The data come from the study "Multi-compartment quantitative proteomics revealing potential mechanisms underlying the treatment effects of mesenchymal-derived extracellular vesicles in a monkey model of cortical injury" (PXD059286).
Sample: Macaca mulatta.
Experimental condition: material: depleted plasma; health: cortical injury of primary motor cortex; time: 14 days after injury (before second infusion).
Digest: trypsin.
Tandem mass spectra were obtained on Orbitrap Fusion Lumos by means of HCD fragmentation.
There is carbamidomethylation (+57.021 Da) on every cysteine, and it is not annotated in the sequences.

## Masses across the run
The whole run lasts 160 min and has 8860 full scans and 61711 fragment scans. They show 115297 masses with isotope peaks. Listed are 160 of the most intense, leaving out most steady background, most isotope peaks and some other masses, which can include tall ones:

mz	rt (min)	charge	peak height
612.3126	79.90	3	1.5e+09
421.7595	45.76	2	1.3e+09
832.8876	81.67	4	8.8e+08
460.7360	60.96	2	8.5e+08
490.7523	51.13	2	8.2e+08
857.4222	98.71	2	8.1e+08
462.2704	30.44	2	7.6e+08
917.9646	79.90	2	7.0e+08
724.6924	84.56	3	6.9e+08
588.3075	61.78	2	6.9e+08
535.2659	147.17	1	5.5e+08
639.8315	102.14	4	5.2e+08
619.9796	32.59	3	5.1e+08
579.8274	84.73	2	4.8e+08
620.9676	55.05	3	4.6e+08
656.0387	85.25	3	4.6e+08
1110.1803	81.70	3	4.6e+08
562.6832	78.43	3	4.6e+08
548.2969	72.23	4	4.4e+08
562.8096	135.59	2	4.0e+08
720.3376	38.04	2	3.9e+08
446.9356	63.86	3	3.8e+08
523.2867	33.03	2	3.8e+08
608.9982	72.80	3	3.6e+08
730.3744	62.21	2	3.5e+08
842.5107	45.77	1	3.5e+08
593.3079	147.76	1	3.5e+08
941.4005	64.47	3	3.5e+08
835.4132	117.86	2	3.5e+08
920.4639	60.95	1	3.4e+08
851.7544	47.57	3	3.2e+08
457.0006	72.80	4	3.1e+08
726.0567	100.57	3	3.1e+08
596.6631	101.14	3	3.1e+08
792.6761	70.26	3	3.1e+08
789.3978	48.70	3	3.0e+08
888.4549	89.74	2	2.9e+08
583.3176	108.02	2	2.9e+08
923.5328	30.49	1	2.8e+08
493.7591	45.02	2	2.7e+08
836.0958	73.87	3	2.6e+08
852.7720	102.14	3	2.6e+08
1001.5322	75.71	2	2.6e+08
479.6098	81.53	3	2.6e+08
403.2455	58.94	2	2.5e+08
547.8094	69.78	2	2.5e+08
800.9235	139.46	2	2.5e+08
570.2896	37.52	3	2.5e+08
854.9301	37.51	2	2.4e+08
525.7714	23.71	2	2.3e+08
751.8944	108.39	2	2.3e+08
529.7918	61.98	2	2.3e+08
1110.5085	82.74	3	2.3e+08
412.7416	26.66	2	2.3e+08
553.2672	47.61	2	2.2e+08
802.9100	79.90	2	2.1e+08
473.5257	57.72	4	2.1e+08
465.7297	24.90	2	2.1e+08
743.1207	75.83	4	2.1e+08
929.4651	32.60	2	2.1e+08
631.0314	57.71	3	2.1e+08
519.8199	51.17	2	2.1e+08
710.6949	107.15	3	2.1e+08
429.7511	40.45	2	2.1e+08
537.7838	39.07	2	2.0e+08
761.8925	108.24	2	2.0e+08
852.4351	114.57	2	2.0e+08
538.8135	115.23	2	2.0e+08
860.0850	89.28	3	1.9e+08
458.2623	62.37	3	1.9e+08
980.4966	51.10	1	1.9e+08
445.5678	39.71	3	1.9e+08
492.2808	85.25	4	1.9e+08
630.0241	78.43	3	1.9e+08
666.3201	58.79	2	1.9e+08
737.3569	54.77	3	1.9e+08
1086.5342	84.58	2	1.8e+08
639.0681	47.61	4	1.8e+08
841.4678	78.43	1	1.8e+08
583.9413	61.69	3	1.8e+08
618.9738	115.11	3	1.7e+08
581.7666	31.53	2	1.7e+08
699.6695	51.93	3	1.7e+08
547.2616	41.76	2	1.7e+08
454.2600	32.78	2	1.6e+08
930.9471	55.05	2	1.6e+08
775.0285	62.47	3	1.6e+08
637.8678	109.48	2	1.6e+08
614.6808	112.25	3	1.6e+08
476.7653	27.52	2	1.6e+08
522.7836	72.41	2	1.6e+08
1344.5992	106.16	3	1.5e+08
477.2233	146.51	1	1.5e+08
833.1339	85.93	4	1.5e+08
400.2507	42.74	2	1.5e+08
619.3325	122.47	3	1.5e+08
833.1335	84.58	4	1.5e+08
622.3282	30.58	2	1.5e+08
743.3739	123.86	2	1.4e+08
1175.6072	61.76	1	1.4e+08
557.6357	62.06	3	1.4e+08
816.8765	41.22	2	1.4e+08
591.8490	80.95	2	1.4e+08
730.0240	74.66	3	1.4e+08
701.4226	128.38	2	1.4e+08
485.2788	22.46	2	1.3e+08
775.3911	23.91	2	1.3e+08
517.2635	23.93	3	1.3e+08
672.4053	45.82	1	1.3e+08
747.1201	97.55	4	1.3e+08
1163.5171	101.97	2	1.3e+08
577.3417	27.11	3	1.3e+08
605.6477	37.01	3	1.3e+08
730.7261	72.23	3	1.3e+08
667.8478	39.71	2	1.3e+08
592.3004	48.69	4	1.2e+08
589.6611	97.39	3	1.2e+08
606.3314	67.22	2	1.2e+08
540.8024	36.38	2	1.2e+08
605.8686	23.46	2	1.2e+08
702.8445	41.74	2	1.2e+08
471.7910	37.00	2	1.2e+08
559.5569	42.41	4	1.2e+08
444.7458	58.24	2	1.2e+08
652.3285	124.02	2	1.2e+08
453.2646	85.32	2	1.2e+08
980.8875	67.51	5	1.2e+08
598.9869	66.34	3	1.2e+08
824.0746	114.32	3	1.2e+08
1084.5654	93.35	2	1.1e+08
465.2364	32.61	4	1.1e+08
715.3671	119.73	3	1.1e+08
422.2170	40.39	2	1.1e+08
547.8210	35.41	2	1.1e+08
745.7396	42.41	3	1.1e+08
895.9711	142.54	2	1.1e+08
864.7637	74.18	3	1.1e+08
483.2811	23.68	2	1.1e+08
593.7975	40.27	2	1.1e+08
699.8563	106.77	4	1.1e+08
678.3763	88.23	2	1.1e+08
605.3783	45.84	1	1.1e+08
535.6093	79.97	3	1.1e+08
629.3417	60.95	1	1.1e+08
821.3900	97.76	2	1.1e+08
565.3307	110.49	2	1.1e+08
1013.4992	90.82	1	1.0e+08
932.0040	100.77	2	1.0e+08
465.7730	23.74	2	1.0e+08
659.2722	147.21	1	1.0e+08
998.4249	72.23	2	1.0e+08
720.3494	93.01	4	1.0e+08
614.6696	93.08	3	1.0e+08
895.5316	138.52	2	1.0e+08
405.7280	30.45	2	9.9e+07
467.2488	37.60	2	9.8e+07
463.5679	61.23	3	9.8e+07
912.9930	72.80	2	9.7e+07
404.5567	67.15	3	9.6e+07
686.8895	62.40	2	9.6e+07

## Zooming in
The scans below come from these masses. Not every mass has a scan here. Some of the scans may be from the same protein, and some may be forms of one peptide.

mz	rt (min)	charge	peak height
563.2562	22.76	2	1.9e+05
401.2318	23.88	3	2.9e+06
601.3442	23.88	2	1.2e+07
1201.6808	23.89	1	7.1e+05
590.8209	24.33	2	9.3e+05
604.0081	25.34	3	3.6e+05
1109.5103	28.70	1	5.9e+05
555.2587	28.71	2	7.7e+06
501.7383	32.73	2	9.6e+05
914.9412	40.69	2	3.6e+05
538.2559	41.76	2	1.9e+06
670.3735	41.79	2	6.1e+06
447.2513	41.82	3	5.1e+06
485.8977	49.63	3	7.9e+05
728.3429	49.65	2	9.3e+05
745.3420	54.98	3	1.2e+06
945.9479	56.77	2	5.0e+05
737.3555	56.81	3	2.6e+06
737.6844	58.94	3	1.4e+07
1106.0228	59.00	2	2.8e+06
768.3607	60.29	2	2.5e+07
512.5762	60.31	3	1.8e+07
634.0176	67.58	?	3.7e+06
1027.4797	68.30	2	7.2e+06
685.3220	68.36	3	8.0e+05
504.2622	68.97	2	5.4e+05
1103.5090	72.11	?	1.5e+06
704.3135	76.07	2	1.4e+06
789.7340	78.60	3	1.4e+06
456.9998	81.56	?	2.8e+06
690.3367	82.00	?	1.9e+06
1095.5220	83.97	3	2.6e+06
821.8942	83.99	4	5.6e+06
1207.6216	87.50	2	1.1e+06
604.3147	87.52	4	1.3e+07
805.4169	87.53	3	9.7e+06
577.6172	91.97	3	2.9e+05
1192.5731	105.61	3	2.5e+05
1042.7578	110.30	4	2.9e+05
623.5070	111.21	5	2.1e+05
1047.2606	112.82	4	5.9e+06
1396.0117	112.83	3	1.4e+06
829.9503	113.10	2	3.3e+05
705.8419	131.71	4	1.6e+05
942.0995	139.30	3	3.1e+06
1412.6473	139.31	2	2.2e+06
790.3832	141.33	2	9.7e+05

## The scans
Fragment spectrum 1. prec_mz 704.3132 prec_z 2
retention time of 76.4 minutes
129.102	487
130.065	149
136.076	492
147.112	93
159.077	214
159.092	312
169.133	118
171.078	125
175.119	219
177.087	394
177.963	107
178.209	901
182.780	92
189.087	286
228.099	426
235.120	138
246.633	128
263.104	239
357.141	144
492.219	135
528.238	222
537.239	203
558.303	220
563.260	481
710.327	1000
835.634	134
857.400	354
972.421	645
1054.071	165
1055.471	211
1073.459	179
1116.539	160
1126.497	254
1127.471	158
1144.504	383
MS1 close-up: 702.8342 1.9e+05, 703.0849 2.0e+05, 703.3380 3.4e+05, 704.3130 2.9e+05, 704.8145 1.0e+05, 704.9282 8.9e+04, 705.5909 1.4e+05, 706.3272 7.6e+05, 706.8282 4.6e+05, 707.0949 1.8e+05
Rank 1: HPDAAAFFDTASTG (prob. 0.99)
What each peak is: y2-18 (159.077), int ST-18 (171.078), y2 (177.087), int ST (189.087), b2 (235.120), int FD (263.104), b5 (492.219), b10-18^2 (528.238), b10^2 (537.239), b6 (563.260), b7 (710.327), b8 (857.400), b9 (972.421), b10-18 (1055.471), b10 (1073.459), b11-18 (1126.497), b11 (1144.504)

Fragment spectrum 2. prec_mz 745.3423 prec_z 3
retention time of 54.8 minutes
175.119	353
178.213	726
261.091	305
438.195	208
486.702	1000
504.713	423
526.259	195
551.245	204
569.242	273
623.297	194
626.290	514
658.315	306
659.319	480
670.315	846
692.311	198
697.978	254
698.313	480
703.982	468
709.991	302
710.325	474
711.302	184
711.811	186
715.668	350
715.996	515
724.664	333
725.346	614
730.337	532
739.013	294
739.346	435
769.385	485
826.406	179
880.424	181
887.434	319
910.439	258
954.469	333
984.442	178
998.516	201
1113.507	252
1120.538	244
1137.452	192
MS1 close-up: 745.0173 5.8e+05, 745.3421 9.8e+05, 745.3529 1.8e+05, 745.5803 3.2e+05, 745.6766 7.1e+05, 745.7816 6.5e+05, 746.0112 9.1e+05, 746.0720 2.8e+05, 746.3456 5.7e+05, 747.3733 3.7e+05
Rank 1: MELERPGGNEVTQVGSTSYR and an aluminium ion in place of three protons (+23.958 Da), position not fixed by the fragments (prob. 0.40)
What each peak is: y1 (175.119), b2 (261.091), y4 (526.259), b10^2 (569.242), b5 (659.319), y6 (670.315), y13^2 (711.302), precursor-18^3 (739.346), y7 (769.385), y8-17 (880.424), b9 (984.442), b10 (1137.452)

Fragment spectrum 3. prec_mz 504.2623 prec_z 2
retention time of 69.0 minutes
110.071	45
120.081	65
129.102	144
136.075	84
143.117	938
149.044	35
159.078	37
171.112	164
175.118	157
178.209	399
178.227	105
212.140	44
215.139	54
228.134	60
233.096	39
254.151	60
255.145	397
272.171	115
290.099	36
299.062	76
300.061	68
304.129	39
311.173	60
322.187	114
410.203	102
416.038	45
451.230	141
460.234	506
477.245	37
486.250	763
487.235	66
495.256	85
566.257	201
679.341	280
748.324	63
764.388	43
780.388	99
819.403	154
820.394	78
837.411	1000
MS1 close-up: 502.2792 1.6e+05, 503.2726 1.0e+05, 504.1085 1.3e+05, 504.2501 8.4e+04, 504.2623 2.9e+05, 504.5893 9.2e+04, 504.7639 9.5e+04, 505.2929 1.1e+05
Rank 1: GIGTLDEFR (prob. 0.99)
What each peak is: Imm-F (120.081), a2 (143.117), int GT (159.078), b2 (171.112), y1 (175.118), int TL (215.139), b3 (228.134), b4-18 (311.173), y2 (322.187), y7-18^2 (410.203), y3 (451.230), precursor-18^2 (495.256), y4 (566.257), y5 (679.341), y6 (780.388), y7-18 (819.403), y7 (837.411)

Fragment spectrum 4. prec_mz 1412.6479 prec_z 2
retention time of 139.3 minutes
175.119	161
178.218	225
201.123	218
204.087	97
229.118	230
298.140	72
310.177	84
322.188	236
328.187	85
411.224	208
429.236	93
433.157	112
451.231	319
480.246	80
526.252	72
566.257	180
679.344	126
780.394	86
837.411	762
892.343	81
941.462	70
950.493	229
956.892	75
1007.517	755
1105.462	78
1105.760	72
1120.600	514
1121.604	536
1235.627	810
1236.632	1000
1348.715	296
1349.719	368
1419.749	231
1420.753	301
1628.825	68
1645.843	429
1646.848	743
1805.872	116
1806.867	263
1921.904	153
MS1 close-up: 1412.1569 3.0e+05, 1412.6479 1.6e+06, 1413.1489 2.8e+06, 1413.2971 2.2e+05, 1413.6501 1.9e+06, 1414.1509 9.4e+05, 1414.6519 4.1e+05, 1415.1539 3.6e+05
Relative to scan 3, this peptide measures about 1816.77 Da heavier. The peaks in common include scan 3's y1, y2, y3, y4, y5, y6 and y7.
Rank 1: EVVTSEDGSDCPEAIDLGIGTLDEFR (prob. 0.99)
What each peak is: y1 (175.119), a2 (201.123), b2 (229.118), int PEA (298.140), b3-18 (310.177), y2 (322.188), b3 (328.187), b4-18 (411.224), b4 (429.236), int TSED (433.157), y3 (451.231), int PEAID (526.252), y4 (566.257), y5 (679.344), y6 (780.394), y7 (837.411), y8 (950.493), y9 (1007.517), y10 (1120.600), y10+i (1121.604), y11 (1235.627), y11+i (1236.632), y12 (1348.715), y12+i (1349.719), y13 (1419.749), y13+i (1420.753), y15-17 (1628.825), y15 (1645.843), y15+i (1646.848), y16 (1805.872)

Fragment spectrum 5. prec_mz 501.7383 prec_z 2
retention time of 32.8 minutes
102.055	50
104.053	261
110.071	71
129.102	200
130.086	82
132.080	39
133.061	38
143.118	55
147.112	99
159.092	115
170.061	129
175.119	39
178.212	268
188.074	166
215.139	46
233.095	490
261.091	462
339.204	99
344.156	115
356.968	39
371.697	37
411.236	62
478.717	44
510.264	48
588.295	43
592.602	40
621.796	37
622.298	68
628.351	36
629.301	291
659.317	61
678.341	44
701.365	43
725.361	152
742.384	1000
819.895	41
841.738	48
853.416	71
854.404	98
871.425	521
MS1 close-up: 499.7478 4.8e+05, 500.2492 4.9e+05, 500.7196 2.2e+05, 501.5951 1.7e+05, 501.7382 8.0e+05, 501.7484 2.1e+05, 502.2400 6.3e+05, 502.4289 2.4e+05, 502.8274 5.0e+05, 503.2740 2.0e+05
Rank 1: MELERPGGN (prob. 0.99)
What each peak is: Imm-E (102.055), Imm-M (104.053), y1 (133.061), a2 (233.095), b2 (261.091), y4 (344.156), y7^2 (371.697), y6 (629.301), b5 (659.317), y7-17 (725.361), y7 (742.384), y8-18 (853.416), y8-17 (854.404), y8 (871.425)

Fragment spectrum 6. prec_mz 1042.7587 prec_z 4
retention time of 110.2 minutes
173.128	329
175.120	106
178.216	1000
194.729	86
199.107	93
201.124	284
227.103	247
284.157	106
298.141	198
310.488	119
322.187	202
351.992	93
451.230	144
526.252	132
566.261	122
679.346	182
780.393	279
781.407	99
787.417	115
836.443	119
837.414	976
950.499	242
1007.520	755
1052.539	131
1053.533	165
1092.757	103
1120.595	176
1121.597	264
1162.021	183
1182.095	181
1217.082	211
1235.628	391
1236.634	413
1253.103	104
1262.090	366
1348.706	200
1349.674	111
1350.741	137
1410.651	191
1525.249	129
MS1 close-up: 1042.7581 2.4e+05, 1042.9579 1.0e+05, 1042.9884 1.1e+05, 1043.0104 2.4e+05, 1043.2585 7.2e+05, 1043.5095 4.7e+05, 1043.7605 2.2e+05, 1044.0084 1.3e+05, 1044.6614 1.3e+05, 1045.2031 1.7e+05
Rank 1: no reliable match

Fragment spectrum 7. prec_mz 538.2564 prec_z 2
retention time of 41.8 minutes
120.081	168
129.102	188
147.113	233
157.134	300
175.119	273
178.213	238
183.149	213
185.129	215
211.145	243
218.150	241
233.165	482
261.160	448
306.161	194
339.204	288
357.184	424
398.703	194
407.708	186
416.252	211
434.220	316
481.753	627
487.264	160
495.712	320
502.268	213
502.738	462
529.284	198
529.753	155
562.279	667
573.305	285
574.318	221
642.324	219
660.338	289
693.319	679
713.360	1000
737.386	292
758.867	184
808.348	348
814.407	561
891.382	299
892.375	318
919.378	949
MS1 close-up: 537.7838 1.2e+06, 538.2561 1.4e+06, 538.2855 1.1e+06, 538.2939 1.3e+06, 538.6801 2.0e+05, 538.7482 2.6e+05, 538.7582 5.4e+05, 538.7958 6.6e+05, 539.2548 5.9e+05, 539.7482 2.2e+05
Rank 1: ALT(-18.01)DMQQMR (prob. 0.85)
What each peak is: a2 (157.134), y1 (175.119), b2 (185.129), y2 (306.161), y3 (434.220), y8^2 (502.738), y4 (562.279), y5 (693.319), y6 (808.348), y7 (891.382)

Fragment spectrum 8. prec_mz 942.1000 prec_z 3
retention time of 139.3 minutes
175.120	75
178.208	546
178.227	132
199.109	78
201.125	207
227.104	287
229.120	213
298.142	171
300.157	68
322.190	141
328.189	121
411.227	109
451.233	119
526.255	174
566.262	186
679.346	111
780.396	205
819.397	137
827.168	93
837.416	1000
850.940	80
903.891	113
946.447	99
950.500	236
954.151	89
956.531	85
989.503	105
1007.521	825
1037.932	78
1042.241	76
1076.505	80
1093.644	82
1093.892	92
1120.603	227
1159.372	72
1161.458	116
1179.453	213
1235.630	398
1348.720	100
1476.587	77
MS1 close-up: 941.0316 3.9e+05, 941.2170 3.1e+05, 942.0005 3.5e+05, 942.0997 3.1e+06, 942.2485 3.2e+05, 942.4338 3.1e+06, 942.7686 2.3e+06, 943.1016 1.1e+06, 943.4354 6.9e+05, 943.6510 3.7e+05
Same neutral mass as scan 4, in a different charge state and at about the same time. The peaks in common include scan 4's y5, y6, y7, y8, y9, y10, y11 and y12.
Rank 1: EVVTSEDGSDCPEAIDLGIGTLDEFR (prob. 0.99)
What each peak is: y1 (175.120), int PE-28 (199.109), a2 (201.125), int PE (227.104), b2 (229.120), int PEA (298.142), int AID (300.157), y2 (322.190), b3 (328.189), b4-18 (411.227), y3 (451.233), int PEAID (526.255), y4 (566.262), y5 (679.346), y6 (780.396), y7 (837.416), y8 (950.500), y9-18 (989.503), y9 (1007.521), y10 (1120.603), b11 (1179.453), y11 (1235.630), y12 (1348.720), b14 (1476.587)

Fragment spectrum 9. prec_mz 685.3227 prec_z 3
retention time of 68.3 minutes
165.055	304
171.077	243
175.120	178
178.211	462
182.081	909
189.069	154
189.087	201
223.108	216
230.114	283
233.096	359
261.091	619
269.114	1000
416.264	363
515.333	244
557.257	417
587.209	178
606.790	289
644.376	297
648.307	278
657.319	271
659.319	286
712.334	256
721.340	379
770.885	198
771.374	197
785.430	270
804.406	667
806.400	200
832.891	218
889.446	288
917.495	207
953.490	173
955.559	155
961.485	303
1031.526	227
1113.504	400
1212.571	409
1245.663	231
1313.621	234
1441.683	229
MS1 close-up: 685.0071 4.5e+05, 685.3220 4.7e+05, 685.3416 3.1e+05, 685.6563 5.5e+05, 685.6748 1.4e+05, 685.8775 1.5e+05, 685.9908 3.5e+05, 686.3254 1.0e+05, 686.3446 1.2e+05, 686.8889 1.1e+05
Rank 1: MELERPGGNEVTQVGSTSY (prob. 0.99)
What each peak is: int ST-18 (171.077), y1 (182.081), int ST (189.087), int TQ (230.114), a2 (233.096), b2 (261.091), y2 (269.114), b10^2 (557.257), b11^2 (606.790), b12-18^2 (648.307), b12^2 (657.319), b5 (659.319), b13-18^2 (712.334), b13^2 (721.340), b14^2 (770.885), b10 (1113.504), b11 (1212.571), b12 (1313.621), b13 (1441.683)

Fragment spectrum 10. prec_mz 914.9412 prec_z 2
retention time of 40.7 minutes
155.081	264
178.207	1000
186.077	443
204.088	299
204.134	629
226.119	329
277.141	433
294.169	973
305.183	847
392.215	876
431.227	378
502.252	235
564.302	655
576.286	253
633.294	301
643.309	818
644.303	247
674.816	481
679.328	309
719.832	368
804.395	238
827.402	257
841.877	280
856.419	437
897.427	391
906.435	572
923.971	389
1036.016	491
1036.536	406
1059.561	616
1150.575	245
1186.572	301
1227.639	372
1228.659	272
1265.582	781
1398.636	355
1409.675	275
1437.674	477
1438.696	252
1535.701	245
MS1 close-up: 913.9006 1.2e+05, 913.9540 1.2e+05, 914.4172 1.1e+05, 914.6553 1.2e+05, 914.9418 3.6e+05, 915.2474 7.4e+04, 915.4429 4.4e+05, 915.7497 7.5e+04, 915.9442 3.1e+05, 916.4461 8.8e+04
Rank 1: HRHPDAAAFFDTASTGK (prob. 0.99)
What each peak is: y2 (204.134), b2-17 (277.141), b2 (294.169), y3 (305.183), y4 (392.215), b3 (431.227), b9^2 (502.252), y6 (564.302), b11^2 (633.294), b5 (643.309), b12-18^2 (674.816), y7 (679.328), b16^2 (841.877), b8 (856.419), precursor-17^2 (906.435), b10 (1150.575), y12 (1186.572), b11 (1265.582), y14 (1398.636), a13 (1409.675), b13 (1437.674), y15 (1535.701)

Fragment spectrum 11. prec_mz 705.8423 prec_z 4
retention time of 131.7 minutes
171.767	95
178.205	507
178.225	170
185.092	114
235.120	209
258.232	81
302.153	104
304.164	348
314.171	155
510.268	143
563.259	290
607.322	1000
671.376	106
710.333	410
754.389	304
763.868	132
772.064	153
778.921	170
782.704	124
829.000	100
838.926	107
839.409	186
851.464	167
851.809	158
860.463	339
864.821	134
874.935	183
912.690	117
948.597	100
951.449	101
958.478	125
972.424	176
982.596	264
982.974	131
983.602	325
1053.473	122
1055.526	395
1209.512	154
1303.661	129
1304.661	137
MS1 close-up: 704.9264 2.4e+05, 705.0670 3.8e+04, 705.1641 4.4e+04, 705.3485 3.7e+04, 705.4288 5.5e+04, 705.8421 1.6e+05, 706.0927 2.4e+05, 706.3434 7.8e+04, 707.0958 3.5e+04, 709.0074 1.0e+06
Compared with scan 1, this peptide measures about 1412.73 Da heavier. Recurring here: that scan's b2, b6, b7 and b9.
Rank 1: HPDAAAFFDTASTGKTFPGFFPSTFR (prob. 0.90)
What each peak is: int PS (185.092), b2 (235.120), int FPG (302.153), y5^2 (304.164), y4 (510.268), b6 (563.259), y5 (607.322), b7 (710.333), y6 (754.389), y15^2 (838.926), b19-18^2 (951.449), y8 (958.478), b9 (972.424), y9 (1055.526), y11 (1303.661), y11+i (1304.661)

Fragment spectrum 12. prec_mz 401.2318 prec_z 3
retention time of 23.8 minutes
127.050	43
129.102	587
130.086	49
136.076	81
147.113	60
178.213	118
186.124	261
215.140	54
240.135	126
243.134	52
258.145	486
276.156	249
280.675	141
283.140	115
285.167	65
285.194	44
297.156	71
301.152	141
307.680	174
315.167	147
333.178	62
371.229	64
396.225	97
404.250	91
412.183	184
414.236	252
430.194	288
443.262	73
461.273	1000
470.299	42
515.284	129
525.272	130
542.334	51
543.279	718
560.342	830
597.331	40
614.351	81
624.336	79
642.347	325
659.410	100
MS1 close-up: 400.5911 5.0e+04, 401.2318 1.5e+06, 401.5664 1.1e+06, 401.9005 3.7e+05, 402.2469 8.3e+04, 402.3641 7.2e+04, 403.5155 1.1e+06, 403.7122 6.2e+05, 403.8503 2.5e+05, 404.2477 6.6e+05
Rank 1: GDKELVVGKEK (prob. 0.99)
What each peak is: y1-18 (129.102), y1-17 (130.086), y1 (147.113), int GK (186.124), int EL-28 (215.140), int EL (243.134), y2-18 (258.145), y2 (276.156), y5^2 (280.675), b3-18 (283.140), int VGK (285.194), int GKE-18 (297.156), b3 (301.152), int GKE (315.167), int KEL (371.229), y3 (404.250), b4-18 (412.183), int VGKE (414.236), b4 (430.194), y4-18 (443.262), y4 (461.273), int KELV (470.299), a5 (515.284), b5-18 (525.272), y5-18 (542.334), b5 (543.279), y5 (560.342), a6 (614.351), b6-18 (624.336), b6 (642.347), y6 (659.410)

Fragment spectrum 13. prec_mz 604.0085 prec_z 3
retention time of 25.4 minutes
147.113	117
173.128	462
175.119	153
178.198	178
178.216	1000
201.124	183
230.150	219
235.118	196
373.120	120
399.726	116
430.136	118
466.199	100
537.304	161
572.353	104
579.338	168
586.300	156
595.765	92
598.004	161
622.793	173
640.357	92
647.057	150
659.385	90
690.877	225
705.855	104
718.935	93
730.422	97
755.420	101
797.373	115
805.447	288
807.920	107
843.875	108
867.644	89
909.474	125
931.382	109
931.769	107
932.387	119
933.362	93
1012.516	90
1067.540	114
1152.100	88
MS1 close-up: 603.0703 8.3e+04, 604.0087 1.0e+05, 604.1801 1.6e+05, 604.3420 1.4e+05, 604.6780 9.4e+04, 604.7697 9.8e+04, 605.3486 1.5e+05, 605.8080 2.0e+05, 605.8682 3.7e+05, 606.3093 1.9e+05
Rank 1: TVTKTVIGPDGHKEVTK (prob. 0.90)
What each peak is: y1 (147.113), a2 (173.128), b2 (201.124), y2-18 (230.150), y7^2 (399.726), y15^3 (537.304), precursor-18^3 (598.004), y12^2 (640.357), y13^2 (690.877), y15^2 (805.447), y10 (1067.540)

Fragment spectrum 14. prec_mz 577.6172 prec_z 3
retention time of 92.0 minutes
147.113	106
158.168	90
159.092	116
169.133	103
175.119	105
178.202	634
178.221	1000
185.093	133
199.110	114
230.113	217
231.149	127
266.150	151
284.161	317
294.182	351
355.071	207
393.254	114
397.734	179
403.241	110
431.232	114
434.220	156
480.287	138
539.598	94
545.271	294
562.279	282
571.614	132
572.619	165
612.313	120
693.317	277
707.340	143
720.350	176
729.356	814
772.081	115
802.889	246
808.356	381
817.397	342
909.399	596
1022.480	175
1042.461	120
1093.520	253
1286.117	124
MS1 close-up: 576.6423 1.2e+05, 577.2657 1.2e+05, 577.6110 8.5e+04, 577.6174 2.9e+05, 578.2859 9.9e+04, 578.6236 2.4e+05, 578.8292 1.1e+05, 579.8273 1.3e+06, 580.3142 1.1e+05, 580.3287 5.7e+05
Relative to scan 7, the neutral mass is about 655.33 Da heavier. Shared peaks include that scan's y1, y3, y4, y5 and y6.
Rank 1: PPEWKALTDMQQMR (prob. 0.99)
What each peak is: Imm-W (159.092), y1 (175.119), y3 (434.220), y13^3 (545.271), y4 (562.279), precursor-18^3 (571.614), int PEWKA (612.313), y5 (693.317), y6 (808.356), y13^2 (817.397), y7 (909.399), y8 (1022.480), y9 (1093.520)

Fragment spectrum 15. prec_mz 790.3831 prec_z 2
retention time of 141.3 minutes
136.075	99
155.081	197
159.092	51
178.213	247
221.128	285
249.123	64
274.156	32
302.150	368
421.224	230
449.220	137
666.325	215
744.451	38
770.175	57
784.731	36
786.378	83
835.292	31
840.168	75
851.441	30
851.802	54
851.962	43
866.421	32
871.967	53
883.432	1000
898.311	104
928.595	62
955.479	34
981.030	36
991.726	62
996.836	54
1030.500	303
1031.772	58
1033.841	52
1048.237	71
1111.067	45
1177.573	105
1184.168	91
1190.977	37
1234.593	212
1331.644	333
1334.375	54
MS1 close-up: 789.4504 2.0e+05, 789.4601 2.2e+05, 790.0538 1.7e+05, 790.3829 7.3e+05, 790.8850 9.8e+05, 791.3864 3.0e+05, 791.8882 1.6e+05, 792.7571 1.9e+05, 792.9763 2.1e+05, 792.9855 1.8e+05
Rank 1: TFPGFFPSTFREF (prob. 0.99)
What each peak is: int PG (155.081), a2 (221.128), b2 (249.123), int FPG (302.150), int FPGF (449.220), y11^2 (666.325), y6 (786.378), y7 (883.432), y8 (1030.500), y9 (1177.573), y10 (1234.593), y11 (1331.644)

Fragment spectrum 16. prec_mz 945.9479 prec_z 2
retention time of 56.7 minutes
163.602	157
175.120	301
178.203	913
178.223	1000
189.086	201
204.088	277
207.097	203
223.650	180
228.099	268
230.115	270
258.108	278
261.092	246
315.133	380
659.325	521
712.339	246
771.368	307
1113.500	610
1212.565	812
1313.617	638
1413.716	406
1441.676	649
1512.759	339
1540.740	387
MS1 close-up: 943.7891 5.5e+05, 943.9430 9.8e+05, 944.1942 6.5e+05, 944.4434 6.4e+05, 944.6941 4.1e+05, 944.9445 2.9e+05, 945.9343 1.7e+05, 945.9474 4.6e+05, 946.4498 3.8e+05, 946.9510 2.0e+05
Against scan 9, the neutral mass is about 163.07 Da lighter. The peaks in common include scan 9's b2, b5, b10, b11, b12 and b13.
Rank 1: MELERPGGNEVTQVGSTS (prob. 0.90)
What each peak is: y2-18 (189.086), y2 (207.097), int TQ (230.115), b2 (261.092), b5 (659.325), b13-18^2 (712.339), b10 (1113.500), b11 (1212.565), b12 (1313.617), b13 (1441.676), b14 (1540.740)

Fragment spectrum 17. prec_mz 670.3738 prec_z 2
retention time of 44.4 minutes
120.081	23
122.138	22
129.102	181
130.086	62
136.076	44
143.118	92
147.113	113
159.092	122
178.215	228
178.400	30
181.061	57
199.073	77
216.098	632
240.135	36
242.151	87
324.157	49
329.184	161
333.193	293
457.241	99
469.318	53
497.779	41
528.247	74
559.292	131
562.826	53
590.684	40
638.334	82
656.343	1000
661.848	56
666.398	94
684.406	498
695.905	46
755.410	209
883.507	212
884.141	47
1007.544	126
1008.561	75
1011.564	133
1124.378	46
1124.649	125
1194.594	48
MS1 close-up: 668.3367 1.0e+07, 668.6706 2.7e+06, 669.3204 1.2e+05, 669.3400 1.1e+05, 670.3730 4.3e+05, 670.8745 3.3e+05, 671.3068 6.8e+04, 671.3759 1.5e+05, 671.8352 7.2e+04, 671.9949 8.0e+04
Rank 1: SQLQKVPPEWK (prob. 0.99)
What each peak is: y1-18 (129.102), y1-17 (130.086), y1 (147.113), Imm-W (159.092), b2-17 (199.073), b2 (216.098), int QL (242.151), int PPE (324.157), b3 (329.184), y2 (333.193), b4 (457.241), int LQKV (469.318), y4 (559.292), y9^2 (562.826), y5-18 (638.334), y5 (656.343), b6-18 (666.398), b6 (684.406), y6 (755.410), y7 (883.507), y8 (1011.564), y9 (1124.649)

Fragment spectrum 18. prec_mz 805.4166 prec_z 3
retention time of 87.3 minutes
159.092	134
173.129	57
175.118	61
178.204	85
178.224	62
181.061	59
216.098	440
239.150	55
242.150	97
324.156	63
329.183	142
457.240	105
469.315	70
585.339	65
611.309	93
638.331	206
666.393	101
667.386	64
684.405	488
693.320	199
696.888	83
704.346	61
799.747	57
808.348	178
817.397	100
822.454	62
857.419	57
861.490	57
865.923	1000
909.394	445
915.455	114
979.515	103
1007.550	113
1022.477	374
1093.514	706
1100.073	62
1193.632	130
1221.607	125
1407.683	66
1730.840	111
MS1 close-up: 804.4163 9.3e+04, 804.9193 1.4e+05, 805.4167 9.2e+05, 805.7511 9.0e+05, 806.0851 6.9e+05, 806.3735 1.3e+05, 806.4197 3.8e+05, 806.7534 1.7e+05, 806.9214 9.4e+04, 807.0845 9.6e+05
Compared with scan 14, the neutral mass is about 683.40 Da heavier. Shared peaks include that scan's y1, y5, y6, y7, y8, y9 and y13^2.
Rank 1: SQLQKVPPEWKALTDMQQMR (prob. 0.99)
What each peak is: Imm-W (159.092), y1 (175.118), b2 (216.098), int QL (242.150), int PPE (324.156), b3 (329.183), b4 (457.240), int LQKV (469.315), b5 (585.339), y10^2 (611.309), int PPEWK (638.331), b6-18 (666.393), b6-17 (667.386), b6 (684.405), y5 (693.320), b12^2 (696.888), y11^2 (704.346), precursor-17^3 (799.747), y6 (808.348), y13^2 (817.397), y14-17^2 (857.419), b8-17 (861.490), y14^2 (865.923), y7 (909.394), y15^2 (915.455), y16^2 (979.515), b9 (1007.550), y8 (1022.477), y9 (1093.514), y18^2 (1100.073), b10 (1193.632), y10 (1221.607), y11 (1407.683), y14 (1730.840)

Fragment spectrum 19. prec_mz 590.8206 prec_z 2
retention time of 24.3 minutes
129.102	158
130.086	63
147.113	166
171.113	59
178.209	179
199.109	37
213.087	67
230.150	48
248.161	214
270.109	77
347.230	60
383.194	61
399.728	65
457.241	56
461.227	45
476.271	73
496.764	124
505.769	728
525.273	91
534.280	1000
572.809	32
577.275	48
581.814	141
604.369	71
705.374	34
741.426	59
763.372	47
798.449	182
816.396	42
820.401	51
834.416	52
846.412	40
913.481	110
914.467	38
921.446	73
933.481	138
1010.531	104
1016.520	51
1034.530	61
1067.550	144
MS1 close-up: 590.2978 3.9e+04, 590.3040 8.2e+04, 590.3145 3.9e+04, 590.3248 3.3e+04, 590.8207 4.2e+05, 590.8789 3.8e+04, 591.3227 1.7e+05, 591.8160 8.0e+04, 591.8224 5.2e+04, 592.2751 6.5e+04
Relative to scan 13, this peptide measures about 629.38 Da lighter. The peaks in common include scan 13's y1, y7^2 and y10.
Rank 1: IGPDGHKEVTK (prob. 0.99)
What each peak is: y1-18 (129.102), y1-17 (130.086), y1 (147.113), b2 (171.113), int PD (213.087), y2-18 (230.150), y2 (248.161), int GPD (270.109), y3 (347.230), b4 (383.194), y7^2 (399.728), y8^2 (457.241), y4 (476.271), y9-18^2 (496.764), y9^2 (505.769), y10-18^2 (525.273), y10^2 (534.280), b6 (577.275), precursor-18^2 (581.814), y5 (604.369), b7 (705.374), y6 (741.426), y7 (798.449), b8-18 (816.396), b8 (834.416), y8 (913.481), b9 (933.481), y9 (1010.531), b10-18 (1016.520), b10 (1034.530), y10 (1067.550)

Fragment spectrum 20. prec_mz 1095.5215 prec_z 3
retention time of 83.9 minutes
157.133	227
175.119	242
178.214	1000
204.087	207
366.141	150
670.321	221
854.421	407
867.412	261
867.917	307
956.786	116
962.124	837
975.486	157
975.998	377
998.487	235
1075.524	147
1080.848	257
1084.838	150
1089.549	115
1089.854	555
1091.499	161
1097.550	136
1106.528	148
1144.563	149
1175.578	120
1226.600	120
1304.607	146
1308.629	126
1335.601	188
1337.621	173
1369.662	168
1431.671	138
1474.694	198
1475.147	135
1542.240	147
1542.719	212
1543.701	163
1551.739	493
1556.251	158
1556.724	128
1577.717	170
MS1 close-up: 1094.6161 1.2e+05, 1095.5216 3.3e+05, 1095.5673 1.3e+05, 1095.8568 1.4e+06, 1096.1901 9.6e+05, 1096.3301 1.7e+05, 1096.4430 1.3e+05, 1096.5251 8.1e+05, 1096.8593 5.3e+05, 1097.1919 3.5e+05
Rank 1: ALTDMQQMRMELERPGGNEVTQVGSTSYR (prob. 0.90)
What each peak is: a2 (157.133), y1 (175.119), y6 (670.321), y16^2 (854.421), b14^2 (867.412), b14^2+i (867.917), y18^2 (975.486), y9 (998.487), precursor-17^3 (1089.854), y10 (1097.550), y11 (1226.600), y23-17^2 (1304.607), b11 (1335.601), y15 (1551.739), b13 (1577.717)

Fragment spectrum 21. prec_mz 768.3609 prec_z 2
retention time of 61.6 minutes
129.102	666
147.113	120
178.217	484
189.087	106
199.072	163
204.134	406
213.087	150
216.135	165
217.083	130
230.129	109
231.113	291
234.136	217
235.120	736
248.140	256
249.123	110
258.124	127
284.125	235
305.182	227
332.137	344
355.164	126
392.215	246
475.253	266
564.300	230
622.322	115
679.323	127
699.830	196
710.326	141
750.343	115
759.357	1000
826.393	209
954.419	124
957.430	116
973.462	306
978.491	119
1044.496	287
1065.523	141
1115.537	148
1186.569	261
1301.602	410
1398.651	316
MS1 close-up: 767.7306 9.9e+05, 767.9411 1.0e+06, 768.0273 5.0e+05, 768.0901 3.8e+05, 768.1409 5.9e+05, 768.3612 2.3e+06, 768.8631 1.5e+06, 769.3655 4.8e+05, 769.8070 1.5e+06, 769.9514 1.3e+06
Compared with scan 1, the neutral mass is about 128.10 Da heavier. Shared peaks include scan 1's b2 and b7. Moved by the same mass: scan 1's y2 to 305.182 (y3 here).
Rank 1: HPDAAAFFDTASTGK (prob. 0.99)
What each peak is: y1-18 (129.102), y1 (147.113), int ST (189.087), int DT-18 (199.072), y2 (204.134), int PD (213.087), int DT (217.083), b2 (235.120), int PDA (284.125), y3 (305.182), b3-18 (332.137), int PDAA (355.164), y4 (392.215), y6 (564.300), y7 (679.323), y14^2 (699.830), b7 (710.326), precursor-18^2 (759.357), y8 (826.393), b9-18 (954.419), y9 (973.462), y10 (1044.496), y11 (1115.537), y12 (1186.569), y13 (1301.602), y14 (1398.651)
Probable second peptide in the scan: EFASEAESMGSESGTFTNTKETSSHHSGVAEFPSSGK, charge 5, m/z 767.74; its peaks: y5 (475.253), y6 (622.322), y10 (978.491), y11 (1065.523)

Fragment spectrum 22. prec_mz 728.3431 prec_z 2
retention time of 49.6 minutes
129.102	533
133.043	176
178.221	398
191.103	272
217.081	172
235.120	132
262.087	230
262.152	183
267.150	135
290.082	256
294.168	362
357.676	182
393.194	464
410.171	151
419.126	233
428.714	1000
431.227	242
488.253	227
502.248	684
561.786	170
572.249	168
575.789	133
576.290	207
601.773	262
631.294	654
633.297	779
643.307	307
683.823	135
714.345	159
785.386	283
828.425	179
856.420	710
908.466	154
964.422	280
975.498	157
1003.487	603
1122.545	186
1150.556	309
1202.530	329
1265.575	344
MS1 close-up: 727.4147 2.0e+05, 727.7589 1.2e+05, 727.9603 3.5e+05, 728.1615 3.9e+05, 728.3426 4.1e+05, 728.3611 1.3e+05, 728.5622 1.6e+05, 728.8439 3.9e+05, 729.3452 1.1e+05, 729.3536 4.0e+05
Relative to scan 10, this peptide measures about 373.20 Da lighter. The peaks in common include that scan's b2, b3, b5, b8, b9^2, b10, b11 and b11^2. Shifted by that mass: scan 10's y6 to 191.103 (y2 here).
Rank 1: HRHPDAAAFFDTA (prob. 0.99)
What each peak is: y2 (191.103), int DT (217.081), int HP (235.120), b2 (294.168), b6^2 (357.676), b7^2 (393.194), int FFD (410.171), b8^2 (428.714), b3 (431.227), b9^2 (502.248), b11^2 (633.297), b5 (643.307), b12^2 (683.823), b6 (714.345), b7 (785.386), a8 (828.425), b8 (856.420), a9 (975.498), b9 (1003.487), b10 (1150.556), b11 (1265.575)

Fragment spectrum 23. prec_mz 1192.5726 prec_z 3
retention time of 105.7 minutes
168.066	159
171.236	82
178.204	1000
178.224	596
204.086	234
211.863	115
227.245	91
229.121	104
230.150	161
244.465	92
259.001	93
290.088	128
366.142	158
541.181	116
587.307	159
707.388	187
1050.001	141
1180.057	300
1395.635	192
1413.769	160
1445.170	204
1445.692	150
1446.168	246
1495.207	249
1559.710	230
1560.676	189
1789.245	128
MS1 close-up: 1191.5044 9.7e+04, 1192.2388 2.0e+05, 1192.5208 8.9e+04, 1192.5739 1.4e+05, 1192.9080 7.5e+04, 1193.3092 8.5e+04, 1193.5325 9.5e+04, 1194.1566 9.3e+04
Rank 1: EVTKEVVTSEDGSDCPEAIDLGIGTLDEFRHR at M+1 (prob. 0.60)
What each peak is: b2 (229.121), b5 (587.307), y12^2 (707.388), y18^2 (1050.001), y25^2 (1395.635), y12 (1413.769), y26^2 (1445.170)

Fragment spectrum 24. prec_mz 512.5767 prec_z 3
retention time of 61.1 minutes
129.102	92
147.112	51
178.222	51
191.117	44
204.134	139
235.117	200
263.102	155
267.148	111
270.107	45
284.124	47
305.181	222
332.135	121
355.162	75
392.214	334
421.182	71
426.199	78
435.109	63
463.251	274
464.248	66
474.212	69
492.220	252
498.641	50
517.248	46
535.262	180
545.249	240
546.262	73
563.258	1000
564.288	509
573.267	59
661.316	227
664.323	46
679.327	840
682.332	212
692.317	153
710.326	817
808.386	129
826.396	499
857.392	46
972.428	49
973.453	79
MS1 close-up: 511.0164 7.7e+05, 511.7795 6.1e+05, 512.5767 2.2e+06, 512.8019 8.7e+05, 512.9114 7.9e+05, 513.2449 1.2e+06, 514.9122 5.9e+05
Same neutral mass as scan 21, at another charge. Recurring here: that scan's b7, y1, y2, y3, y4, y7, y8 and y9.
Rank 1: HPDAAAFFDTASTGK (prob. 0.99)
What each peak is: y1-18 (129.102), y1 (147.112), y2 (204.134), b2 (235.117), int FD (263.102), int PDA (284.124), y3 (305.181), b3-18 (332.135), int PDAA (355.162), y4 (392.214), b4 (421.182), int PDAAA (426.199), y5 (463.251), b5-18 (474.212), b5 (492.220), a6 (535.262), b6-18 (545.249), b6 (563.258), int PDAAAF (573.267), y7-18 (661.316), y7 (679.327), a7 (682.332), b7-18 (692.317), b7 (710.326), y8-18 (808.386), y8 (826.396), b8 (857.392), b9 (972.428), y9 (973.453)

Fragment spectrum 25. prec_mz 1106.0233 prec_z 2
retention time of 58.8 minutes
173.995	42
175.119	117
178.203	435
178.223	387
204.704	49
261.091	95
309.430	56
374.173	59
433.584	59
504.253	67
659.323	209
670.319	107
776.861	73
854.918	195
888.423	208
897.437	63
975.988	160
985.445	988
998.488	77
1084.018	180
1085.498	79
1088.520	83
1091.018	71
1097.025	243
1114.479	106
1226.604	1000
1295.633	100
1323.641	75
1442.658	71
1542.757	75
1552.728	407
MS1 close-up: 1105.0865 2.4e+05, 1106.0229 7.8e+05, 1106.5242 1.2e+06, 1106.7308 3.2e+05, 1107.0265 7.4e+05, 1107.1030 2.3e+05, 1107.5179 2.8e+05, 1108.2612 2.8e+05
Against scan 20, this peptide measures about 1073.51 Da lighter. Shared peaks include that scan's y1, y6, y9 and y11.
Rank 1: MELERPGGN(+0.98)EVTQVGSTSYR (prob. 0.99)
What each peak is: y1 (175.119), b2 (261.091), b3 (374.173), b5 (659.323), y6 (670.319), y15^2 (776.861), y16^2 (854.918), y8 (897.437), y18^2 (975.988), b9 (985.445), y9 (998.488), precursor-18^2 (1097.025), b10 (1114.479), y11 (1226.604), y12-18 (1323.641), b13 (1442.658), y15 (1552.728)

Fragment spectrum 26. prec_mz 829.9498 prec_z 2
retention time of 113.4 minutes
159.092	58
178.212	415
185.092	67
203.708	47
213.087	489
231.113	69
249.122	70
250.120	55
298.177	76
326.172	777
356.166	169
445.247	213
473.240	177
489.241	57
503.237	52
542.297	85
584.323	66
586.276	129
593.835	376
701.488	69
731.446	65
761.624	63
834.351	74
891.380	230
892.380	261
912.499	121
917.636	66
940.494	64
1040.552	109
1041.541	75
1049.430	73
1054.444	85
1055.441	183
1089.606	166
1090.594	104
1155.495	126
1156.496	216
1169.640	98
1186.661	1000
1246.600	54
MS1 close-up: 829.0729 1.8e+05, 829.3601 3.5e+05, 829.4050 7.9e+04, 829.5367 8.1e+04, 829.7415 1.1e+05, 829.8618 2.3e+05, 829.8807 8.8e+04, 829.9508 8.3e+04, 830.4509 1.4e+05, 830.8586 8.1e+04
Rank 1: PDLFPPNFKSQLQK (prob. 0.85)
What each peak is: a2 (185.092), b2 (213.087), a3 (298.177), b3 (326.172), a4 (445.247), b4 (473.240), int PPNFK (584.323), y10^2 (593.835), y6 (731.446), y9 (1089.606), y10-17 (1169.640), y10 (1186.661)

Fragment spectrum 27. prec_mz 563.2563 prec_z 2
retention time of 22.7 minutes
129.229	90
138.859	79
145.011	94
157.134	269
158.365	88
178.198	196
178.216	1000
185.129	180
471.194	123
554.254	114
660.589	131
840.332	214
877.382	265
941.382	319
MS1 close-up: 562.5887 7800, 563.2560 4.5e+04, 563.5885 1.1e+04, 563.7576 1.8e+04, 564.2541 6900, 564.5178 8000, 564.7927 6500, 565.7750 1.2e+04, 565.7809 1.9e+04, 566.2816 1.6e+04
Rank 1: ALTDM(+15.99)QQM(+15.99)R (prob. 0.90)
What each peak is: a2 (157.134), b2 (185.129), y7^2 (471.194), precursor-18^2 (554.254), y6 (840.332), y7-64 (877.382), y7 (941.382)

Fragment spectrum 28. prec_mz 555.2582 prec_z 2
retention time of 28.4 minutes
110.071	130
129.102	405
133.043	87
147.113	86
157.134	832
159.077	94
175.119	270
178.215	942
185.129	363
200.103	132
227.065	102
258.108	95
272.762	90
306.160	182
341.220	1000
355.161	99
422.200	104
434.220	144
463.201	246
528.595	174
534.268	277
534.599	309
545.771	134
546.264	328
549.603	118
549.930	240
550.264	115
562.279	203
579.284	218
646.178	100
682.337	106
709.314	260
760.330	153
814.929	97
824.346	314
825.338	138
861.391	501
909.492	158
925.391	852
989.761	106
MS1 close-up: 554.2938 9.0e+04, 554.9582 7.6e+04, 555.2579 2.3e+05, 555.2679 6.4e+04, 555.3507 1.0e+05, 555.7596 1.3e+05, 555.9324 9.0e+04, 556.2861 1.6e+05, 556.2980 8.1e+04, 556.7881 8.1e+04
Relative to scan 27, the neutral mass is about 16.00 Da lighter. Shared peaks include that scan's b2. Shifted by that mass, divided by the ion's charge: that scan's y6 to 824.346, y7 to 925.391, y7^2 to 463.201.
Rank 1: ALTDM(+15.99)QQMR (prob. 0.99)
What each peak is: a2 (157.134), y1 (175.119), b2 (185.129), y2 (306.160), y5^2 (355.161), y3 (434.220), y7^2 (463.201), y4 (562.279), y5 (709.314), y6 (824.346), y7-64 (861.391), y7 (925.391)

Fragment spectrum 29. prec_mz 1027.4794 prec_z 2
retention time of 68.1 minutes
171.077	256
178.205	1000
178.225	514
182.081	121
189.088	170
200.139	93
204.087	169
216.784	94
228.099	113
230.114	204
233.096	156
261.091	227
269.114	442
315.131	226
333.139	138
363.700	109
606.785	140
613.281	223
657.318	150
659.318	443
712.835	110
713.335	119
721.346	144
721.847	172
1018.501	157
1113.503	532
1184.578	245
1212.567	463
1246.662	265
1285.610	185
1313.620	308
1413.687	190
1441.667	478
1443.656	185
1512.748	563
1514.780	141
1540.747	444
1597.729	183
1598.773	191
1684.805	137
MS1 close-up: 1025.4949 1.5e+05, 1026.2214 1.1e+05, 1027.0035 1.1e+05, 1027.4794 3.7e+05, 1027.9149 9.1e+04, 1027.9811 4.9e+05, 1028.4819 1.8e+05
The same neutral mass as scan 9, at another charge and at about the same time. Shared peaks include that scan's b11, b11^2, b12, b12^2, b13, b13^2, y1 and y2.
Rank 1: MELERPGGNEVTQVGSTSY (prob. 0.99)
What each peak is: int ST-18 (171.077), y1 (182.081), int ST (189.088), int TQ (230.114), a2 (233.096), b2 (261.091), y2 (269.114), int GSTS (333.139), b11^2 (606.785), y6 (613.281), b12^2 (657.318), b5 (659.318), b13-17^2 (712.835), b13-17^2+i (713.335), b13^2 (721.346), b13^2+i (721.847), b10 (1113.503), a11 (1184.578), b11 (1212.567), b12 (1313.620), a13 (1413.687), b13 (1441.667), a14 (1512.748), b14 (1540.747), b16 (1684.805)

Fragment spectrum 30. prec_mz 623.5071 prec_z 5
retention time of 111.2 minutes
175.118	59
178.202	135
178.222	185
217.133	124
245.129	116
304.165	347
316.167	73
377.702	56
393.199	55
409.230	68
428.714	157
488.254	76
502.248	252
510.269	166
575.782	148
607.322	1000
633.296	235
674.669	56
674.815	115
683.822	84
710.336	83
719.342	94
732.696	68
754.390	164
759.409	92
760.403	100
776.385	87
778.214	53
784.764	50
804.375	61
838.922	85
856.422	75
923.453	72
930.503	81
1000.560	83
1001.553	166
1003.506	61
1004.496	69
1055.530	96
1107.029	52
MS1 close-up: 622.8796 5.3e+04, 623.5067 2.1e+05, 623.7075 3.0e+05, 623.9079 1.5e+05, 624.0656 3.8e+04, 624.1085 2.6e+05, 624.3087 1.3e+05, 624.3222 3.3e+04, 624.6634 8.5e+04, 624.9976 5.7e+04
Compared with scan 11, this peptide measures about 293.16 Da heavier. Recurring here: scan 11's y4, y5, y5^2, y6, y9 and y15^2. Shifted by that mass: that scan's b6 to 856.422 (b8 here).
Rank 1: HRHPDAAAFFDTASTGKTFPGFFPSTFR (prob. 0.90)
What each peak is: y1 (175.118), int FP-28 (217.133), int FP (245.129), y5^2 (304.165), y6^2 (377.702), b7^2 (393.199), b8^2 (428.714), b9^2 (502.248), y4 (510.269), b10^2 (575.782), y5 (607.322), b11^2 (633.296), b12-18^2 (674.815), b12^2 (683.822), b13-18^2 (710.336), b13^2 (719.342), y6 (754.390), b15-18^2 (804.375), y15^2 (838.922), b8 (856.422), y9 (1055.530), b21^2 (1107.029)

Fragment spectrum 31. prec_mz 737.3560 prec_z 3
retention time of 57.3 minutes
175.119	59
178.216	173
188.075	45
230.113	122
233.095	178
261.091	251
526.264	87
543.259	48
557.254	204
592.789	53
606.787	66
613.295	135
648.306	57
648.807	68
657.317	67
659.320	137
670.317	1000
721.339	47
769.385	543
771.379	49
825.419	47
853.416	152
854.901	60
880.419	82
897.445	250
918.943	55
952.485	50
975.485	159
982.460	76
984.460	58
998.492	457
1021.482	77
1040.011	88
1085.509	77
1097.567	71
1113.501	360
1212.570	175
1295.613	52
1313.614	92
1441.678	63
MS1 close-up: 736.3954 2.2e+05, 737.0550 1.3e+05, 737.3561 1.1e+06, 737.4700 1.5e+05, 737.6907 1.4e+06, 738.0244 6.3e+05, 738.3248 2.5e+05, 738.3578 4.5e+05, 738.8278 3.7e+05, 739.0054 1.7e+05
Relative to scan 25, this peptide measures about 0.99 Da lighter. Shared peaks include that scan's b2, b5, y1, y6, y8 and y9. Moved by the same mass, divided by the ion's charge: scan 25's b9 to 984.460, b10 to 1113.501, b13 to 1441.678, y18^2 to 975.485.
Rank 1: MELERPGGNEVTQVGSTSYR (prob. 0.99)
What each peak is: y1 (175.119), int TQ (230.113), a2 (233.095), b2 (261.091), y4 (526.264), b10^2 (557.254), b11^2 (606.787), y5 (613.295), b12-18^2 (648.306), b12-18^2+i (648.807), b12^2 (657.317), b5 (659.320), y6 (670.317), b13^2 (721.339), y7 (769.385), y8-17 (880.419), y8 (897.445), y17^2 (918.943), y18^2 (975.485), b9 (984.460), y9 (998.492), y19^2 (1040.011), a10 (1085.509), y10 (1097.567), b10 (1113.501), b11 (1212.570), b12-18 (1295.613), b12 (1313.614), b13 (1441.678)

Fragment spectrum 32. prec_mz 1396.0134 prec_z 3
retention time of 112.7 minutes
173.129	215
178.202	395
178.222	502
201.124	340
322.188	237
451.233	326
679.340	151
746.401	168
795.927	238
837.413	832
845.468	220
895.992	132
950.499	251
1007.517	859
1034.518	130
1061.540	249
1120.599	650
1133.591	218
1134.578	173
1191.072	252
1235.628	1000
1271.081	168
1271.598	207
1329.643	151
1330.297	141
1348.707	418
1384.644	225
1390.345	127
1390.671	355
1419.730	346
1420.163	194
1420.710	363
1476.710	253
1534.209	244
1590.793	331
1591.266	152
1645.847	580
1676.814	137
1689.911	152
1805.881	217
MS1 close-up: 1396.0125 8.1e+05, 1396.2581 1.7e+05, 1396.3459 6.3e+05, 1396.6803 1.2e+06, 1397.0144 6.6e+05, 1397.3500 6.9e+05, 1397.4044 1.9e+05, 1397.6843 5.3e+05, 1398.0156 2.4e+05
Against scan 4, this peptide measures about 1361.74 Da heavier. Shared peaks include that scan's y8, y9, y10, y11, y12, y13, y15 and y16. Moved by the same mass: scan 4's b3 to 1689.911 (b16 here).
Rank 1: TVIGPDGHKEVTKEVVTSEDGSDCPEAIDLGIGTLDEFR (prob. 0.99)
What each peak is: a2 (173.129), b2 (201.124), y2 (322.188), y3 (451.233), y5 (679.340), b14^2 (746.401), b15^2 (795.927), y7 (837.413), b16^2 (845.468), b17^2 (895.992), y8 (950.499), y9 (1007.517), b10 (1034.518), b20^2 (1061.540), y10 (1120.599), b11 (1133.591), b23^2 (1191.072), y11 (1235.628), b24^2 (1271.081), y12 (1348.707), precursor-17^3 (1390.345), precursor-17^3+i (1390.671), y13 (1419.730), y27^2 (1476.710), y15 (1645.847), b16 (1689.911), y16 (1805.881)

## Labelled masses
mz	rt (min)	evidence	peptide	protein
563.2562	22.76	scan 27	ALTDM(+15.99)QQM(+15.99)R	FGA
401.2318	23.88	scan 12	GDKELVVGKEK	FGA
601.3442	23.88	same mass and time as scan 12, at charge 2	GDKELVVGKEK	FGA
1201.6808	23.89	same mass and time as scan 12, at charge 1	GDKELVVGKEK	FGA
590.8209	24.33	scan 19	IGPDGHKEVTK	FGA
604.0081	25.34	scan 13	TVTKTVIGPDGHKEVTK	FGA
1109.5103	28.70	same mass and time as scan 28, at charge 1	ALTDM(+15.99)QQMR	FGA
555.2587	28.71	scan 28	ALTDM(+15.99)QQMR	FGA
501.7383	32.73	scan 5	MELERPGGN	FGA
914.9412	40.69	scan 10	HRHPDAAAFFDTASTGK	FGA
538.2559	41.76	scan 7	ALT(-18.01)DMQQMR	FGA
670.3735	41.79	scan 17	SQLQKVPPEWK	FGA
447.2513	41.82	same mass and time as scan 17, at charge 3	SQLQKVPPEWK	FGA
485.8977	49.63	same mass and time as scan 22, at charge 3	HRHPDAAAFFDTA	FGA
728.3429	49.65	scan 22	HRHPDAAAFFDTA	FGA
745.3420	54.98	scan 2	MELERPGGNEVTQVGSTSYR and an aluminium ion in place of three protons (+23.958 Da), position not fixed by the fragments (only a guess)	FGA, if the peptide is right
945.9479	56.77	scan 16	MELERPGGNEVTQVGSTS	FGA
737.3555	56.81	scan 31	MELERPGGNEVTQVGSTSYR	FGA
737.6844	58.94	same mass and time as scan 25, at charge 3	MELERPGGN(+0.98)EVTQVGSTSYR	FGA
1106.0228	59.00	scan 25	MELERPGGN(+0.98)EVTQVGSTSYR	FGA
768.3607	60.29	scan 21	HPDAAAFFDTASTGK	FGA
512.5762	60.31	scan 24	HPDAAAFFDTASTGK	FGA
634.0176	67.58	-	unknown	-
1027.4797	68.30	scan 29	MELERPGGNEVTQVGSTSY	FGA
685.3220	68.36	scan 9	MELERPGGNEVTQVGSTSY	FGA
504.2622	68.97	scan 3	GIGTLDEFR	FGA
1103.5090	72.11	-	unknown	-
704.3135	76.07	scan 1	HPDAAAFFDTASTG	FGA
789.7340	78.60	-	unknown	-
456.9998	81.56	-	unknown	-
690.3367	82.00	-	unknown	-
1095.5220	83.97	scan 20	ALTDMQQMRMELERPGGNEVTQVGSTSYR	FGA
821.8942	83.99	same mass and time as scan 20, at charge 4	ALTDMQQMRMELERPGGNEVTQVGSTSYR	FGA
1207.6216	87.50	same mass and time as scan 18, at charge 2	SQLQKVPPEWKALTDMQQMR	FGA
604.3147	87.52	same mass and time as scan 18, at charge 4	SQLQKVPPEWKALTDMQQMR	FGA
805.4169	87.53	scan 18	SQLQKVPPEWKALTDMQQMR	FGA
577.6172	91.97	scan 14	PPEWKALTDMQQMR	FGA
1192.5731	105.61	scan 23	EVTKEVVTSEDGSDCPEAIDLGIGTLDEFRHR at M+1 (uncertain)	FGA, if the peptide is right
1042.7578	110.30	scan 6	unknown	-
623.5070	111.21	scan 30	HRHPDAAAFFDTASTGKTFPGFFPSTFR	FGA
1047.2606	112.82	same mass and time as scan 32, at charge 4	TVIGPDGHKEVTKEVVTSEDGSDCPEAIDLGIGTLDEFR	FGA
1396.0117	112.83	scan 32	TVIGPDGHKEVTKEVVTSEDGSDCPEAIDLGIGTLDEFR	FGA
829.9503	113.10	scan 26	PDLFPPNFKSQLQK	FGA
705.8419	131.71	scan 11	HPDAAAFFDTASTGKTFPGFFPSTFR	FGA
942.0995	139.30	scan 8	EVVTSEDGSDCPEAIDLGIGTLDEFR	FGA
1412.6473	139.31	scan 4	EVVTSEDGSDCPEAIDLGIGTLDEFR	FGA
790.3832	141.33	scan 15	TFPGFFPSTFREF	FGA

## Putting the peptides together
- Scans 1, 3, 4, 5, 7, 8, 9, 10, 11, 12, 13, 14, 15, 16, 17, 18, 19, 20, 21, 22, 24, 25, 26, 27, 28, 29, 30, 31 and 32: 23 peptides of Fibrinogen alpha chain (FGA, F6UZ60). These scans cover residues 257-305, 504-514 and 530-602 of its 928 residues. Scans 2 and 23 may belong here too.